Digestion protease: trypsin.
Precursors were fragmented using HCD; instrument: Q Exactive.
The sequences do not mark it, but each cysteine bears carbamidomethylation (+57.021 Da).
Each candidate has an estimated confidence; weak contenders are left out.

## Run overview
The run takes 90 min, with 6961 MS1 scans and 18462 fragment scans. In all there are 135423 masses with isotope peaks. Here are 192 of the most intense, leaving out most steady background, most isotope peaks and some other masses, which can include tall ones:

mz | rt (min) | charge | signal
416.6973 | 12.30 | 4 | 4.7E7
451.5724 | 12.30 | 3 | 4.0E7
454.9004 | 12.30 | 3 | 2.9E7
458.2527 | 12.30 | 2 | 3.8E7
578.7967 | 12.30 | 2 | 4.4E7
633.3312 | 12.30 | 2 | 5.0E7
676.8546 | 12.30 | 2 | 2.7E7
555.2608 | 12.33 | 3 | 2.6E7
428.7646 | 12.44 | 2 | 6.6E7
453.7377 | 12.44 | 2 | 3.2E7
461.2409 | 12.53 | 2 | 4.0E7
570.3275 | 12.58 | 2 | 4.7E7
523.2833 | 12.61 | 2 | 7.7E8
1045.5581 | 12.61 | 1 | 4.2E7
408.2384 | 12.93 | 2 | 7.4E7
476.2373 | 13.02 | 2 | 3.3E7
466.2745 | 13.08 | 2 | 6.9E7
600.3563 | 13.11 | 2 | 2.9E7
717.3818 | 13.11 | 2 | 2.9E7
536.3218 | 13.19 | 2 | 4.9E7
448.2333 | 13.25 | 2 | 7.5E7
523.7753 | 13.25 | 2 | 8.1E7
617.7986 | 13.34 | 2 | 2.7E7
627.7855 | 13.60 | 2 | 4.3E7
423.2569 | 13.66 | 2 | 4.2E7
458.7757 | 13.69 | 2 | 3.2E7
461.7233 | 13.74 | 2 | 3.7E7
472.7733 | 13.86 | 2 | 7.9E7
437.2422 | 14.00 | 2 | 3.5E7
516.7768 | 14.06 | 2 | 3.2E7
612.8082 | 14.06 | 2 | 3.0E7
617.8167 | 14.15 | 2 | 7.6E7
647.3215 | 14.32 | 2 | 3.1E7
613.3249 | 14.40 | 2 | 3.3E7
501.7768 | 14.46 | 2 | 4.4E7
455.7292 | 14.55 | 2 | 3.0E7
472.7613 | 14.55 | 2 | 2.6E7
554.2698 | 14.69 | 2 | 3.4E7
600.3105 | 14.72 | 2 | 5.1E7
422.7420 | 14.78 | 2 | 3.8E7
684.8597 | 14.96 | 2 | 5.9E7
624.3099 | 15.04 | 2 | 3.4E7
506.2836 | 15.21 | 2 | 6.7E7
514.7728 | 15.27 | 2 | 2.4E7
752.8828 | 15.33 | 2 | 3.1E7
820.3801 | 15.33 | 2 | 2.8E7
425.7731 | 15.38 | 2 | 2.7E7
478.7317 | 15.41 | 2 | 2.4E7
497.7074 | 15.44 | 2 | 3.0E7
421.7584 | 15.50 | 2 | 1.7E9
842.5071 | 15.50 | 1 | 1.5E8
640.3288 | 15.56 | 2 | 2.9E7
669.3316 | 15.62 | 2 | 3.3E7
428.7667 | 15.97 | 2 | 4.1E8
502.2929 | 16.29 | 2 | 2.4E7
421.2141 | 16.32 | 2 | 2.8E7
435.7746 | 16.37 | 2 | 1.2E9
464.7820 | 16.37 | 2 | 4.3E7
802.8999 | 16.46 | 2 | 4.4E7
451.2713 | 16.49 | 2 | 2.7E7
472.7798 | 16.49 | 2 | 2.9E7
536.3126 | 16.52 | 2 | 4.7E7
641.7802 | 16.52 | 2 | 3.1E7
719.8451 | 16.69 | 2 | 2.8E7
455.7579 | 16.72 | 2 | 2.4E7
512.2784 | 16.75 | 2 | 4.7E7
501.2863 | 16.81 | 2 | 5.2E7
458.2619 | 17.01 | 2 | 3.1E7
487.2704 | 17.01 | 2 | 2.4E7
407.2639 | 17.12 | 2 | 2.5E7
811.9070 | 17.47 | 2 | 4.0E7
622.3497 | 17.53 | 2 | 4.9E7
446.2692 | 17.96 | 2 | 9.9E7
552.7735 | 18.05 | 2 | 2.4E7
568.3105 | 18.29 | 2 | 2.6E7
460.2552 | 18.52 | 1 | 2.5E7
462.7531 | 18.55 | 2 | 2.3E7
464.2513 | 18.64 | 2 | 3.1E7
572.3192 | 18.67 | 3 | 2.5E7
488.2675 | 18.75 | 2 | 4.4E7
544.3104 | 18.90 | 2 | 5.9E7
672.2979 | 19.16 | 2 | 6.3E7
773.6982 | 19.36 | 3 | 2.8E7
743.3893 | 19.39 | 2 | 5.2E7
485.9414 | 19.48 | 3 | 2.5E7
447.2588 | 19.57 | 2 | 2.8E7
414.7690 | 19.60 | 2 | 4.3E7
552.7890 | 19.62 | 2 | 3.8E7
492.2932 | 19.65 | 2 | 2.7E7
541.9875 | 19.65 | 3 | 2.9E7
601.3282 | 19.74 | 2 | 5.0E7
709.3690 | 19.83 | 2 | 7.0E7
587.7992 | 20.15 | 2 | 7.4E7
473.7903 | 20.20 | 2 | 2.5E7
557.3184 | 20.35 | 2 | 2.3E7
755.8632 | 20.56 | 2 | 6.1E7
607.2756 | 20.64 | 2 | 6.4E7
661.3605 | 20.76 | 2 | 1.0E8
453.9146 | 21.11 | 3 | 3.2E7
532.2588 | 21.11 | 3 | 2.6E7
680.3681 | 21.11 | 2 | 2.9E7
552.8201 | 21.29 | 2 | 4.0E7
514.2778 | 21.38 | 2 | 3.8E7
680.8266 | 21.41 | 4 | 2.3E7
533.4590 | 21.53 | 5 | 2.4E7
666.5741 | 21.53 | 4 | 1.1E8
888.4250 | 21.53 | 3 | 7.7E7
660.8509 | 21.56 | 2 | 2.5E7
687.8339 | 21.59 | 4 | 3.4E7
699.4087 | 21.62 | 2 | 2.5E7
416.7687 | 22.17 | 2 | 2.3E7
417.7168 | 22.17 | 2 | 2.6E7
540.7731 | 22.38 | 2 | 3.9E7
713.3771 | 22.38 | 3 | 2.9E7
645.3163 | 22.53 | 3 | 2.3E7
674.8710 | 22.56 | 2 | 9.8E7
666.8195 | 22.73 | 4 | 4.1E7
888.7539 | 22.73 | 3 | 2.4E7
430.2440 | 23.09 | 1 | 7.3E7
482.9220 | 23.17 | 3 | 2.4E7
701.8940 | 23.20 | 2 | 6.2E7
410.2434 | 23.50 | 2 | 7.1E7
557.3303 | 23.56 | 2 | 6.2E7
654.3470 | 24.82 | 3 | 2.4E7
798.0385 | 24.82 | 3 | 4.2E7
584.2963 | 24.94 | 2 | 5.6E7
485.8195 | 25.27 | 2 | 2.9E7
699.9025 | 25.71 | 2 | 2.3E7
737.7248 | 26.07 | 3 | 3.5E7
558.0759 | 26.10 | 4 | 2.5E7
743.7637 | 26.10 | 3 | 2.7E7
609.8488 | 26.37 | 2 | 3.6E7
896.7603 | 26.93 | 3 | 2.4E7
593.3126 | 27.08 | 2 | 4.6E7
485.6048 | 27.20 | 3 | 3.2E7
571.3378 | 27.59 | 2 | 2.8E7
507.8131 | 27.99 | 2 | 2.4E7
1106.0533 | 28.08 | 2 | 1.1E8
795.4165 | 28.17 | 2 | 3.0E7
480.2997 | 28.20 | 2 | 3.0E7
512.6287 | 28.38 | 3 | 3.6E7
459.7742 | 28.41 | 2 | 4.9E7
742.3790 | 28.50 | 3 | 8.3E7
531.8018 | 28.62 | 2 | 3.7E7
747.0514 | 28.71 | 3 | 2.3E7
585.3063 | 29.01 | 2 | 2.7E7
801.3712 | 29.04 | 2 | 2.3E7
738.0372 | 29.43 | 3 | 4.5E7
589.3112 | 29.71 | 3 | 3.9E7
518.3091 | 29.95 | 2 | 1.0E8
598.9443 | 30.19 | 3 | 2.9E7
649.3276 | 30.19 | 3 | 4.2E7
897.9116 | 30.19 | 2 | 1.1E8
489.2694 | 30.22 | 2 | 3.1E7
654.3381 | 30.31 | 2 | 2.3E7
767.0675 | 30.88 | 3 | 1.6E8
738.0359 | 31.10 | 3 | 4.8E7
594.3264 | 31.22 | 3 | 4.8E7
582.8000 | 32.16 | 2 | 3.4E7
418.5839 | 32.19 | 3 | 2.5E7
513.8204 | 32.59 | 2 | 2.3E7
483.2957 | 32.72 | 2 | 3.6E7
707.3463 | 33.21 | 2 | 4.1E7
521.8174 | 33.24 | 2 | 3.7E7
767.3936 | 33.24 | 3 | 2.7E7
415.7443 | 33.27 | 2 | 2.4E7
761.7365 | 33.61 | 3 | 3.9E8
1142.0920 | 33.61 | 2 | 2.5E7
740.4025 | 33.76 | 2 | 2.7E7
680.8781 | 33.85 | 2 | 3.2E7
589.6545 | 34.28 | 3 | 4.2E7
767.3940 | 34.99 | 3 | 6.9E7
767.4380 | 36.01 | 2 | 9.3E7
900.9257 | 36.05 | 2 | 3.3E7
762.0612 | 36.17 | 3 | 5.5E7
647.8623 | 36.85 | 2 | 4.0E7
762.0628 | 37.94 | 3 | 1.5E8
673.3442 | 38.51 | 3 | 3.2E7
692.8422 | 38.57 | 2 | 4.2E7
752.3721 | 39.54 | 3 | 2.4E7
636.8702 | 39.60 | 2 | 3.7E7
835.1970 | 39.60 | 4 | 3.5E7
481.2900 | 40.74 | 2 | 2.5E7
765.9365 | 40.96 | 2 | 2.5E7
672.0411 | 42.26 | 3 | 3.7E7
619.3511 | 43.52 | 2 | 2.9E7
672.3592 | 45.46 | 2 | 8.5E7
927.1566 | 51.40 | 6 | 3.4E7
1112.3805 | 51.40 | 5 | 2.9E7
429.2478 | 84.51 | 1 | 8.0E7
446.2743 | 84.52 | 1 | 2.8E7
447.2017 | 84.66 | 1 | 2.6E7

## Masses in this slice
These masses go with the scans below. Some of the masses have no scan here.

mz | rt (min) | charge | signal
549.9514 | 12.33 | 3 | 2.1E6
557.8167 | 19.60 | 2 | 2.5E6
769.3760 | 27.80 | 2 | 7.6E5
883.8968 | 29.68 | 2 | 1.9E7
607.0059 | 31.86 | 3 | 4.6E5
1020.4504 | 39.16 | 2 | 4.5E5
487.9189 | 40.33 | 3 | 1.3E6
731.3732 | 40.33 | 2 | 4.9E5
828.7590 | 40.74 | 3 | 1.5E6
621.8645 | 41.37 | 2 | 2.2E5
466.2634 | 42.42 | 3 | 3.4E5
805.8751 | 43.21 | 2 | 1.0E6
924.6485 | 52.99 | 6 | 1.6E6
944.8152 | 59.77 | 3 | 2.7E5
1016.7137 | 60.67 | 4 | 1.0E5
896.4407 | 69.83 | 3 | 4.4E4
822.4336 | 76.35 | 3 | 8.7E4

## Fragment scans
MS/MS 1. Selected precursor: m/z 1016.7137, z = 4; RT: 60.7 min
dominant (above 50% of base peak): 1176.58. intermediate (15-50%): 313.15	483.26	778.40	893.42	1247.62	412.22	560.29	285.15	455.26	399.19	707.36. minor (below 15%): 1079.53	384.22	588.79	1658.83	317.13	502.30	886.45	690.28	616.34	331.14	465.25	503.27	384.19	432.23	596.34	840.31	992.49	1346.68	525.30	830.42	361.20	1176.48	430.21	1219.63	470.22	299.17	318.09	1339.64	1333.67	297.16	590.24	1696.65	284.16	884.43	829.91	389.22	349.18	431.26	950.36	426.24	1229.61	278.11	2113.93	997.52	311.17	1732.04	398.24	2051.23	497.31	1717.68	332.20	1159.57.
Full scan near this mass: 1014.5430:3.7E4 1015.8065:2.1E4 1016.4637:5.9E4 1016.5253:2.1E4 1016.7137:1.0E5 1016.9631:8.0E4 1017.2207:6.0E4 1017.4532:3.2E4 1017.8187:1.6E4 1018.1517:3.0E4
Ion assignments: nothing assigned
Putative IDs: none found

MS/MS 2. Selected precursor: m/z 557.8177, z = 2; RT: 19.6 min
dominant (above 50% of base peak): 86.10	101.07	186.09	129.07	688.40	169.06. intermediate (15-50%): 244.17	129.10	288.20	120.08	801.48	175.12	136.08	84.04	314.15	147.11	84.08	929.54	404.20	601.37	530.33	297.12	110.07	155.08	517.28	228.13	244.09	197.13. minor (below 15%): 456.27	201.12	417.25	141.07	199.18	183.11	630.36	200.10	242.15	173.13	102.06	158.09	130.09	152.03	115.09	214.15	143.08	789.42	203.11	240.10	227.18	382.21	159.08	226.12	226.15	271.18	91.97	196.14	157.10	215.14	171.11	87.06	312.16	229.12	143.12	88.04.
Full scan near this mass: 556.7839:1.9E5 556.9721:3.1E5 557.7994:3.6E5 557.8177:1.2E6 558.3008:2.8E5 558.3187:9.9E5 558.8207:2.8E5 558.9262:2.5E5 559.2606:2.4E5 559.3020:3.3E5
Ion assignments:
E-H2O immonium	84.04
L/I immonium	86.10
Q immonium	101.07
E immonium	102.06
internal-SA-H2O	141.07
a2	158.09
internal-SA	159.08
b2-NH3	169.06
internal-LS-CO	173.13
y1	175.12
internal-LS-H2O	183.11
b2	186.09
internal-LS	201.12
internal-QL-CO	214.15
internal-QL	242.15
y2-NH3	271.18
y2	288.20
b3-NH3	297.12
b3	314.15
y3	417.25
y8-H2O(2+)	456.27
y4	530.33
y5	601.37
y6	688.40
y7	801.48
y8	929.54
Putative IDs: {"GQQLSALEIR": "uncertain", "GQQLSAIEIR": "uncertain"}

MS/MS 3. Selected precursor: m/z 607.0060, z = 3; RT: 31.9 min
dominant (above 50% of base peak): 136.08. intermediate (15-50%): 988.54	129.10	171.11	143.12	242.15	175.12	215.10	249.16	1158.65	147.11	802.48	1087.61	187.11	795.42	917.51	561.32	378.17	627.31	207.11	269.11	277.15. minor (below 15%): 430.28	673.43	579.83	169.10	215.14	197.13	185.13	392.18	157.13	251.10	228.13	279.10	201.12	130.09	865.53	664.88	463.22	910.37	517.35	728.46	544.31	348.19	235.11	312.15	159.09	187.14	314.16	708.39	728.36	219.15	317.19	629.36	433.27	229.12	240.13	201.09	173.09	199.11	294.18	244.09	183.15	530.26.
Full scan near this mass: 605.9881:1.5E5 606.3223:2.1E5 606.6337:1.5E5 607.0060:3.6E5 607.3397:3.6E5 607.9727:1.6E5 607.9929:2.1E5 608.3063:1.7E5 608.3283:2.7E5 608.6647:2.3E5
Ion assignments:
y1-H2O	129.10
y1-NH3	130.09
Y immonium	136.08
y1	147.11
a2	187.11
b2	215.10
internal-AVA	242.15
internal-YLA	348.19
b3	378.17
internal-DYL	392.18
internal-DYLA	463.22
y4	517.35
y10(2+)	544.31
y11(2+)	579.83
y12(2+)	629.36
y13(2+)	664.88
y6	673.43
y7	802.48
y8	917.51
y9	988.54
y10	1087.61
y11	1158.65
Putative IDs: {"VDYLAVAVADEGVTLRK": "secure"}

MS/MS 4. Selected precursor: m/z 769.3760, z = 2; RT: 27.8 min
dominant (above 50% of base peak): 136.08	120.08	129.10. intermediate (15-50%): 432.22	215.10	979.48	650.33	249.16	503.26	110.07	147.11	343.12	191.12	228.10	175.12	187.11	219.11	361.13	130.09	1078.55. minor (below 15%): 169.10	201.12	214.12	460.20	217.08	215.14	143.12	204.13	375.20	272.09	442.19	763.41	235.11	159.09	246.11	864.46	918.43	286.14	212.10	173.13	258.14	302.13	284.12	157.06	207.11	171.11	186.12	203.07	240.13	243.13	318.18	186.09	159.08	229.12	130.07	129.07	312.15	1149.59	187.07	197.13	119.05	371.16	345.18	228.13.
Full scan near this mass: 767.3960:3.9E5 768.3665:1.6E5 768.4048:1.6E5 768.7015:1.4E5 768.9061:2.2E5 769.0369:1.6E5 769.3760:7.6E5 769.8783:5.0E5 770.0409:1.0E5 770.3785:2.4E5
Ion assignments:
F immonium	120.08
y1	175.12
a2	191.12
b2	219.11
Putative IDs: {"FATDTDEEIEVLR": "outside chance"}

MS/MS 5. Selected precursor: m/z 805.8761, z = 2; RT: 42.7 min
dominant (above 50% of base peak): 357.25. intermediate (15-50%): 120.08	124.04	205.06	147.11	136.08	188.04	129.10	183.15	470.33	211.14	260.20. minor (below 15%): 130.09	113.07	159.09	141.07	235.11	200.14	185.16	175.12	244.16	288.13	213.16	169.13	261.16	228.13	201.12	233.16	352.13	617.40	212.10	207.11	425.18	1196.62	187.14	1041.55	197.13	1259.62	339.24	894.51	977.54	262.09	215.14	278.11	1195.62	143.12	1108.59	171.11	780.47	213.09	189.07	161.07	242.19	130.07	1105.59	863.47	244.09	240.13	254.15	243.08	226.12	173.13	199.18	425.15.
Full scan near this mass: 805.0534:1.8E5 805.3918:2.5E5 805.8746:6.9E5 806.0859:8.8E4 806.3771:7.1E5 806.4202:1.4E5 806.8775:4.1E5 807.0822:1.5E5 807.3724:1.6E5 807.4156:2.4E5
Ion assignments:
F immonium	120.08
y1-H2O	129.10
y1-NH3	130.09
Y immonium	136.08
b2-CH4SO	141.07
y1	147.11
internal-LP-CO	183.15
b2	205.06
internal-FS-CO	207.11
internal-LP	211.14
internal-FS	235.11
y2-H2O	242.19
y2	260.20
internal-NY	278.11
b3-CH4SO	288.13
y3-H2O	339.24
b3	352.13
y3	357.25
y4	470.33
y8	1041.55
y10	1259.62
Putative IDs: {"GM[Oxidation]FSMMNYYLPLK": "secure"}

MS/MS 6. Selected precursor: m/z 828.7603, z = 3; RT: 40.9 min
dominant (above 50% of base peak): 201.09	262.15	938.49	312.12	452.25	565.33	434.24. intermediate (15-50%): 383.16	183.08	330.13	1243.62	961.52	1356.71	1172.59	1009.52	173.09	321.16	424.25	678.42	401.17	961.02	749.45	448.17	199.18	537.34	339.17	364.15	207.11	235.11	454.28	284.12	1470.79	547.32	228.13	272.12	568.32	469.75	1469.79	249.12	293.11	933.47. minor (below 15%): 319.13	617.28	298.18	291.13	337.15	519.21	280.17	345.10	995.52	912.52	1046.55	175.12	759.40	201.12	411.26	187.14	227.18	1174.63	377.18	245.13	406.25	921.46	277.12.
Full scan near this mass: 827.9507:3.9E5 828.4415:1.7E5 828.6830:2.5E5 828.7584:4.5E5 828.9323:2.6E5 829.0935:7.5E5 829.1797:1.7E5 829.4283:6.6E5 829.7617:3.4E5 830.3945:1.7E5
Ion assignments:
a2	173.09
b2-H2O	183.08
internal-LI-CO	199.18
b2	201.09
internal-SL	201.12
internal-AY-CO	207.11
internal-LI	227.18
internal-IN	228.13
internal-AY	235.11
internal-AEA	272.12
internal-PSL-H2O	280.17
internal-PSL	298.18
b3-H2O	312.12
b3	330.13
internal-PGPS	339.17
internal-EAY	364.15
b4-H2O	383.16
b4	401.17
internal-PSLI	411.26
internal-PGPSL	452.25
y4	454.28
y8(2+)	469.75
internal-PGPSLI	565.33
y5	568.32
y8-NH3	921.46
y8	938.49
y18(2+)	961.02
y18(2+) iso1	961.52
y9	1009.52
y10	1172.59
y11	1243.62
y12	1356.71
y13	1469.79
y13 iso1	1470.79
Putative IDs: {"EAEAYPGPSLIIAYAPCINHGIK": "uncertain", "EAEAYPGPSLIIAYAPCINHGLK": "uncertain"}

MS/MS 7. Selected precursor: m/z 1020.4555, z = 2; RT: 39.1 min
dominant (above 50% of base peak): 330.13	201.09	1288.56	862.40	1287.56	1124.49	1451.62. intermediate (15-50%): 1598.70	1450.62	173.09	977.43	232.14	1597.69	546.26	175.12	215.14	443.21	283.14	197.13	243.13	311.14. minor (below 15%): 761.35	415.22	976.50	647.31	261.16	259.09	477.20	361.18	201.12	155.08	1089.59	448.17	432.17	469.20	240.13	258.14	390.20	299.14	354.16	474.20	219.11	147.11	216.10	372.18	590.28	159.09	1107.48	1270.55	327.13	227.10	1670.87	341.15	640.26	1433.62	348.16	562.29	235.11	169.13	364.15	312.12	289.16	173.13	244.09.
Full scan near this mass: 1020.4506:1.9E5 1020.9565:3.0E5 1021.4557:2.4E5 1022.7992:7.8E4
Ion assignments:
a2	173.09
y1	175.12
b2	201.09
internal-EI-CO	215.14
internal-TN	216.10
y2	232.14
internal-EI	243.13
internal-EE	259.09
internal-IF	261.16
internal-FY-CO	283.14
internal-YY-CO	299.14
internal-FY	311.14
b3-H2O	312.12
internal-YY	327.13
b3	330.13
internal-EEI-H2O	354.16
y3	361.18
internal-FDT	364.15
internal-EEI	372.18
internal-EIF	390.20
a4	415.22
internal-DTNT	432.17
b4	443.21
internal-FYY	474.20
y5	546.26
a5	562.29
b5	590.28
y6	647.31
y7	761.35
y8	862.40
y9	977.43
y10-NH3	1107.48
y10	1124.49
y11	1287.56
y11 iso1	1288.56
y12	1450.62
y12 iso1	1451.62
y13	1597.69
y13 iso1	1598.70
Putative IDs: {"AEEIFYYFDTNTGQEGR": "secure"}

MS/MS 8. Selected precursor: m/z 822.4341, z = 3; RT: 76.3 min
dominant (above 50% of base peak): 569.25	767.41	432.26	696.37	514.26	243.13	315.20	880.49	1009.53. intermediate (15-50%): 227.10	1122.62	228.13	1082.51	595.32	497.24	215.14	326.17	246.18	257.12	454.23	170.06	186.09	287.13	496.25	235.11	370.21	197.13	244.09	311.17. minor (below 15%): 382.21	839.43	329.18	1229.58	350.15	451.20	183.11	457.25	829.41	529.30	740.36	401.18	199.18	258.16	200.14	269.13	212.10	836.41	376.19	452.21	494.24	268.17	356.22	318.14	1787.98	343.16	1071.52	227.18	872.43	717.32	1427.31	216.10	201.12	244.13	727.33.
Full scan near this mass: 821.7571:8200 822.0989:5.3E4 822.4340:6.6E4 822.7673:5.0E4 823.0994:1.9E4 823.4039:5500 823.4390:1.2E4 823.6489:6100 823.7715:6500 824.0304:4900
Ion assignments:
internal-AN	186.09
internal-LL-CO	199.18
a2	200.14
internal-NP	212.10
internal-LE-CO	215.14
internal-NT	216.10
internal-PE	227.10
internal-LL	227.18
b2	228.13
internal-LE	243.13
internal-QD	244.09
y2	246.18
internal-NTA-H2O	269.13
internal-NTA	287.13
b3-H2O	311.17
internal-PEV	326.17
b3	329.18
internal-VQD	343.16
internal-YW	350.15
internal-LLE	356.22
internal-DFL	376.19
b4-H2O	382.21
internal-NTAN	401.18
y3	432.26
internal-TYW	451.20
internal-PEVQ	454.23
b5-H2O	496.25
b5-NH3	497.24
b5	514.26
internal-PEVQD	569.25
y4	595.32
y5	696.37
b7	740.36
y6	767.41
b8	839.43
y7	880.49
y8	1009.53
b10	1082.51
y9	1122.62
b11	1229.58
Putative IDs: {"LNTANPEVQDFLLEIATYWVK selected as M+1": "secure"}

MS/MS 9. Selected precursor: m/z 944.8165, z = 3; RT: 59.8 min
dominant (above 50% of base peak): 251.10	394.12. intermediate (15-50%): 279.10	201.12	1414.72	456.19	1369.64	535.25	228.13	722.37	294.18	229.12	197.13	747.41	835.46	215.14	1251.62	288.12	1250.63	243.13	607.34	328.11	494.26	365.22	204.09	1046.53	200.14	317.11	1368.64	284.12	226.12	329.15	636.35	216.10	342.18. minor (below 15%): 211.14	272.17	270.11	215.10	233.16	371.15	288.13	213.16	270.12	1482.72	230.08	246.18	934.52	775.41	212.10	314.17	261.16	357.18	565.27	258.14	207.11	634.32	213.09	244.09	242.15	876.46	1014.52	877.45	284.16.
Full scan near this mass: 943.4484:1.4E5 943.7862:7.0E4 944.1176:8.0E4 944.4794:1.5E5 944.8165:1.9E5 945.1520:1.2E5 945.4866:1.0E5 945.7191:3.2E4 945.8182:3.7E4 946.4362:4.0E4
Ion assignments:
a2	251.10
b2	279.10
y2	294.18
internal-VDV	314.17
internal-SND	317.11
internal-DVN	329.15
y3	365.22
b3	394.12
y4	494.26
y5	607.34
y6	722.37
y7	835.46
y8	934.52
y11	1250.63
y11 iso1	1251.62
b12	1368.64
b12 iso1	1369.64
Putative IDs: {"DYDVTPIHVDVNIVSNDVLDIEAFK selected as M+2": "uncertain", "DYDVTPIHVDVN[Deamidated]IVSNDVLDIEAFK selected as M+1": "outside chance"}

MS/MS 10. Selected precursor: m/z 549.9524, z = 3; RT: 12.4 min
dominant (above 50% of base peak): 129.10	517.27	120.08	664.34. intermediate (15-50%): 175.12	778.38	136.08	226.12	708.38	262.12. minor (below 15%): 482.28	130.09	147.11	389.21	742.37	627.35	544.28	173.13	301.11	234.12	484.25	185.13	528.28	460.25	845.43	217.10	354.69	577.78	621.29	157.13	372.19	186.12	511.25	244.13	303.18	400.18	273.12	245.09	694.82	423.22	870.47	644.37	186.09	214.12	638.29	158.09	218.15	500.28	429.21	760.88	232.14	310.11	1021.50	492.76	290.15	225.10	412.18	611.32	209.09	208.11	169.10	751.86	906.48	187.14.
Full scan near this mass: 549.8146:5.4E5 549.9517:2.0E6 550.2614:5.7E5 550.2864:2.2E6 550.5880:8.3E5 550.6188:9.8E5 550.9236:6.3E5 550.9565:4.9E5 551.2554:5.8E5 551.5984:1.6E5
Ion assignments:
F immonium	120.08
y1-NH3	158.09
b2-NH3	169.10
y1	175.12
internal-GQ	186.09
b2	186.12
internal-NF-CO	234.12
internal-DK	244.13
internal-NF	262.12
y2-NH3	273.12
y2	290.15
internal-GQD	301.11
y3-NH3	372.19
y3	389.21
internal-GQDV	400.18
b4-NH3	412.18
b4	429.21
y4	460.25
b9-NH3(2+)	484.25
b9(2+)	492.76
a5	500.28
y9(2+)	511.25
y5	517.27
b5	528.28
precursor-NH3(3+)	544.28
b6	627.35
y6	664.34
b7	742.37
y14-NH3(2+)	751.86
y7	778.38
b8	870.47
y8	906.48
y9	1021.50
Putative IDs: {"KGQDVVDKNFGAVDR": "secure"}

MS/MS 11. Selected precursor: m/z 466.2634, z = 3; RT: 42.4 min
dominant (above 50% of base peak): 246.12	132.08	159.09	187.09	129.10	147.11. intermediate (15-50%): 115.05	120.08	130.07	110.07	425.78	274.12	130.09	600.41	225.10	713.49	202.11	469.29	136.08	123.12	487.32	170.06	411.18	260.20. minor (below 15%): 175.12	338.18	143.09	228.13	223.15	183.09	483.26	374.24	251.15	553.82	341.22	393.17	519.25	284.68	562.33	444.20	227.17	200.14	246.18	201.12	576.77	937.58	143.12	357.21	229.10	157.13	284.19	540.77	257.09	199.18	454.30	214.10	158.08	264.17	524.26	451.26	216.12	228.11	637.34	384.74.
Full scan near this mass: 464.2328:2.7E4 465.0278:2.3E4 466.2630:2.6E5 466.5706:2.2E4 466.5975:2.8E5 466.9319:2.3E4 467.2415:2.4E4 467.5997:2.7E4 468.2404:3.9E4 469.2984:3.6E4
Ion assignments:
H immonium	110.07
y1-H2O	129.10
y1-NH3	130.09
y1	147.11
W immonium	159.09
internal-IL-CO	199.18
internal-LN-CO	200.14
internal-HI-CO	223.15
internal-SH	225.10
internal-IL	227.17
internal-LN	228.13
a2	246.12
internal-HI	251.15
y2	260.20
b2	274.12
internal-SHI	338.18
internal-LLN	341.22
y3-NH3	357.21
y3	374.24
internal-WSH-H2O	393.17
internal-WSH	411.18
y7(2+)	425.78
internal-SHIL	451.26
internal-ILLN	454.30
y8(2+)	469.29
y4	487.32
internal-WSHI	524.26
y9-NH3(2+)	553.82
y9(2+)	562.33
y5	600.41
y6	713.49
y8	937.58
Putative IDs: {"SWWSHILLNIK": "uncertain", "SWWSHLLLNLK": "uncertain"}

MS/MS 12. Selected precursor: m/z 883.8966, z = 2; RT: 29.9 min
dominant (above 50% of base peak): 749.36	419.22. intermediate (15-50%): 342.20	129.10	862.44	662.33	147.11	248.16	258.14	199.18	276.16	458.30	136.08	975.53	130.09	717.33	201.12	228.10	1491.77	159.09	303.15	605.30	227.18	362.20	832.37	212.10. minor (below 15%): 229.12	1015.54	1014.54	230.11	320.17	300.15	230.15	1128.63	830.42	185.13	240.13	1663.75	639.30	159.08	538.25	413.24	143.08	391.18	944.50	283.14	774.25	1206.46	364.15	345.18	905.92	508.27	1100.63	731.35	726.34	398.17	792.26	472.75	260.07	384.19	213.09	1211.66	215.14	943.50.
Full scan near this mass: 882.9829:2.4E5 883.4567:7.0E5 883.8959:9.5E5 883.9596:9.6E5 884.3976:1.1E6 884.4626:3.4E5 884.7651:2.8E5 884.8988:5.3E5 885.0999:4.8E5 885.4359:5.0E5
Ion assignments: nothing assigned
Putative IDs: no reliable match
A peptide near this m/z would explain some peaks: YRPNADIIALTFDEK, charge 2, m/z 883.46; its peaks: y1 147.11, y2 276.16, b2 320.17, y3 391.18, y4 538.25, y5 639.30, b6 717.33, b7 830.42, b8 943.50, b9 1014.54

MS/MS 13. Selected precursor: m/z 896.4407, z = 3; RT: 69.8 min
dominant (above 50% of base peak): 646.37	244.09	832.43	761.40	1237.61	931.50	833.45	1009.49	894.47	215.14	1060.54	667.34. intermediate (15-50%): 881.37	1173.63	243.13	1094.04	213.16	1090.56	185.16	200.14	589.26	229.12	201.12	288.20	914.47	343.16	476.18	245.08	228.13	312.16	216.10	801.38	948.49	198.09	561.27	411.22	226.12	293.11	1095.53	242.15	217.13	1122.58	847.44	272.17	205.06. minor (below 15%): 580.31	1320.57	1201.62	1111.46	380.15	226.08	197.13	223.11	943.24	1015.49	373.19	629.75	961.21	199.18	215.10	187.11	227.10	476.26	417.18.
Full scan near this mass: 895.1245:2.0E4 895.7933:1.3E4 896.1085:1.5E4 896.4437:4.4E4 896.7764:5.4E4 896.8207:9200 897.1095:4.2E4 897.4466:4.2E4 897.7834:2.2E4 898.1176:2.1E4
Ion assignments:
b2	205.06
y2	288.20
internal-LDN	343.16
internal-SYE	380.15
b5	476.18
a6	561.27
y4	580.31
b6	589.26
y5	667.34
b8	881.37
y7	894.47
y8	1009.49
y9	1122.58
y10	1237.61
Putative IDs: {"M[Oxidation]GAEAIYELLQNVDLDNLSYELR selected as M+2": "uncertain", "M[Oxidation]GAEAIYELLQN[Deamidated]VDLDNLSYELR selected as M+1": "outside chance", "M[Oxidation]GAEAIYELLQ[Deamidated]NVDLDNLSYELR selected as M+1": "outside chance"}

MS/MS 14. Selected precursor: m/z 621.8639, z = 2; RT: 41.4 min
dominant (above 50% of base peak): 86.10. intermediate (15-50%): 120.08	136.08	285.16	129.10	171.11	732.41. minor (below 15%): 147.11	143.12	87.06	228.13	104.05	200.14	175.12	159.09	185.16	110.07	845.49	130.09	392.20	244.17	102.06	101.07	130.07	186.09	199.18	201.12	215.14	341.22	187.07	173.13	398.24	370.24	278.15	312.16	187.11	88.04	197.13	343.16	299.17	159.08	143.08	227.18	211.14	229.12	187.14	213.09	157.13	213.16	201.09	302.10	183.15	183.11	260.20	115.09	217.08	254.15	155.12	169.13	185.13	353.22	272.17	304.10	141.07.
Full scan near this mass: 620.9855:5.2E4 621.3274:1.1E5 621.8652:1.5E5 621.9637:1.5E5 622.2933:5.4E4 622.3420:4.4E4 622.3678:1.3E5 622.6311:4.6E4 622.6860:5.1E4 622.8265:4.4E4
Ion assignments:
L/I immonium	86.10
N immonium	87.06
M immonium	104.05
y1-H2O	129.10
y1-NH3	130.09
a2	143.12
y1	147.11
b2	171.11
internal-IGG	228.13
y2	278.15
b3	285.16
internal-ANL	299.17
internal-NLI	341.22
a4	370.24
y3	392.20
b4	398.24
y7	732.41
y8	845.49
Putative IDs: {"VANLIGGLLNMK": "probable"}

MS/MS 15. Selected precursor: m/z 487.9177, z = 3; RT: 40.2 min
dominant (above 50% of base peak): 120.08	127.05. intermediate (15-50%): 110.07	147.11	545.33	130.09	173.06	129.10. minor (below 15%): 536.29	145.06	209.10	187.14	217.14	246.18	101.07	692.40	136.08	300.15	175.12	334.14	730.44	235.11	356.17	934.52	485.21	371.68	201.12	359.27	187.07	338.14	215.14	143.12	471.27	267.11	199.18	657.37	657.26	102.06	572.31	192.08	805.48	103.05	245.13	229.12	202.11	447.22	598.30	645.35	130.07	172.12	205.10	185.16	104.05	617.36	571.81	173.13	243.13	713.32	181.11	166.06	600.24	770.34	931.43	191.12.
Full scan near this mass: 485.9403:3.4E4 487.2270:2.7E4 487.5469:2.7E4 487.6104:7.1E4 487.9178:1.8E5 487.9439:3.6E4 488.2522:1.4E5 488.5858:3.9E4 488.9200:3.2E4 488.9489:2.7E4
Ion assignments:
E immonium	102.06
H immonium	110.07
F immonium	120.08
y1-H2O	129.10
y1-NH3	130.09
a2	145.06
y1	147.11
b2	173.06
internal-AH-CO	181.11
internal-GE	187.07
internal-FG	205.10
internal-AH	209.10
internal-EI-CO	215.14
internal-EI	243.13
y2	246.18
internal-HE	267.11
internal-GEL	300.15
internal-DFA	334.14
internal-AHE	338.14
internal-FAH	356.17
y3	359.27
internal-EIFG	447.22
internal-FAHE	485.21
y9(2+)	536.29
y5	545.33
y10(2+)	571.81
y10(2+) iso1	572.31
y11(2+)	645.35
b6	657.26
y6	692.40
b7	770.34
y7	805.48
y8	934.52
Putative IDs: {"GDFAHEIFGELVK": "secure"}

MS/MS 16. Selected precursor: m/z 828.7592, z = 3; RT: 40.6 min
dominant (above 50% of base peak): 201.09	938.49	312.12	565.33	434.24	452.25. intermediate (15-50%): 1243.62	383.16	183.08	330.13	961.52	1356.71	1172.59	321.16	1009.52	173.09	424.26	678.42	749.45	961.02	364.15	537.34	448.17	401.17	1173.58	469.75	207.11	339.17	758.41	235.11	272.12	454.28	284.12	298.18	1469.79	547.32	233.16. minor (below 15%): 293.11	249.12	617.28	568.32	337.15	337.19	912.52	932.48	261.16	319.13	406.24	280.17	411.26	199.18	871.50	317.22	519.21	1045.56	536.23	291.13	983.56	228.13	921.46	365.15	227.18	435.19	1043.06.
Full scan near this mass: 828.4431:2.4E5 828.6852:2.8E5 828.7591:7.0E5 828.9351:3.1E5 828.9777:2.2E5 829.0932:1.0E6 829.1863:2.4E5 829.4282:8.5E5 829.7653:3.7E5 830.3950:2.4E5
Ion assignments:
a2	173.09
b2-H2O	183.08
internal-LI-CO	199.18
b2	201.09
internal-AY-CO	207.11
internal-LI	227.18
internal-IN	228.13
internal-AY	235.11
internal-AEA	272.12
internal-PSL-H2O	280.17
internal-PSL	298.18
b3-H2O	312.12
y3	317.22
b3	330.13
internal-PGPS	339.17
internal-EAY	364.15
b4-H2O	383.16
b4	401.17
internal-PSLI	411.26
internal-AEAY	435.19
internal-PGPSL	452.25
y4	454.28
y8(2+)	469.75
internal-PGPSLI	565.33
y5	568.32
y8-NH3	921.46
y8	938.49
y18(2+)	961.02
y18(2+) iso1	961.52
y9	1009.52
y10	1172.59
y11	1243.62
y12	1356.71
y13	1469.79
Putative IDs: {"EAEAYPGPSLIIAYAPCINHGIK": "uncertain", "EAEAYPGPSLIIAYAPCINHGLK": "uncertain"}

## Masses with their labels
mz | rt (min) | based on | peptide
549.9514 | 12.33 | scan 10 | KGQDVVDKNFGAVDR
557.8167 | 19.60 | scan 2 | GQQLSALEIR (I or L uncertain)
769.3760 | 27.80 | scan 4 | FATDTDEEIEVLR (only a guess)
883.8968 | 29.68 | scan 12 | unknown
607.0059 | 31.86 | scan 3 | VDYLAVAVADEGVTLRK
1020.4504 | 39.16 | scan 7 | AEEIFYYFDTNTGQEGR
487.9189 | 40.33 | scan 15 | GDFAHEIFGELVK
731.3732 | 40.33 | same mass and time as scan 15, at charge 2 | GDFAHEIFGELVK
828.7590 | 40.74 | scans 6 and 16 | EAEAYPGPSLIIAYAPCINHGIK (I or L uncertain)
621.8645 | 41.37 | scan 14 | VANLIGGLLNMK
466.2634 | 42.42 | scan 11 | SWWSHILLNIK (I or L uncertain)
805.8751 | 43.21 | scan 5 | GM[Oxidation]FSMMNYYLPLK
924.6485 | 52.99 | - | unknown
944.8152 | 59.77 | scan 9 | DYDVTPIHVDVNIVSNDVLDIEAFK selected as M+2 (uncertain)
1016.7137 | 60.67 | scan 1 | unknown
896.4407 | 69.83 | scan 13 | M[Oxidation]GAEAIYELLQNVDLDNLSYELR selected as M+2 (uncertain)
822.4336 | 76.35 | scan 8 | LNTANPEVQDFLLEIATYWVK selected as M+1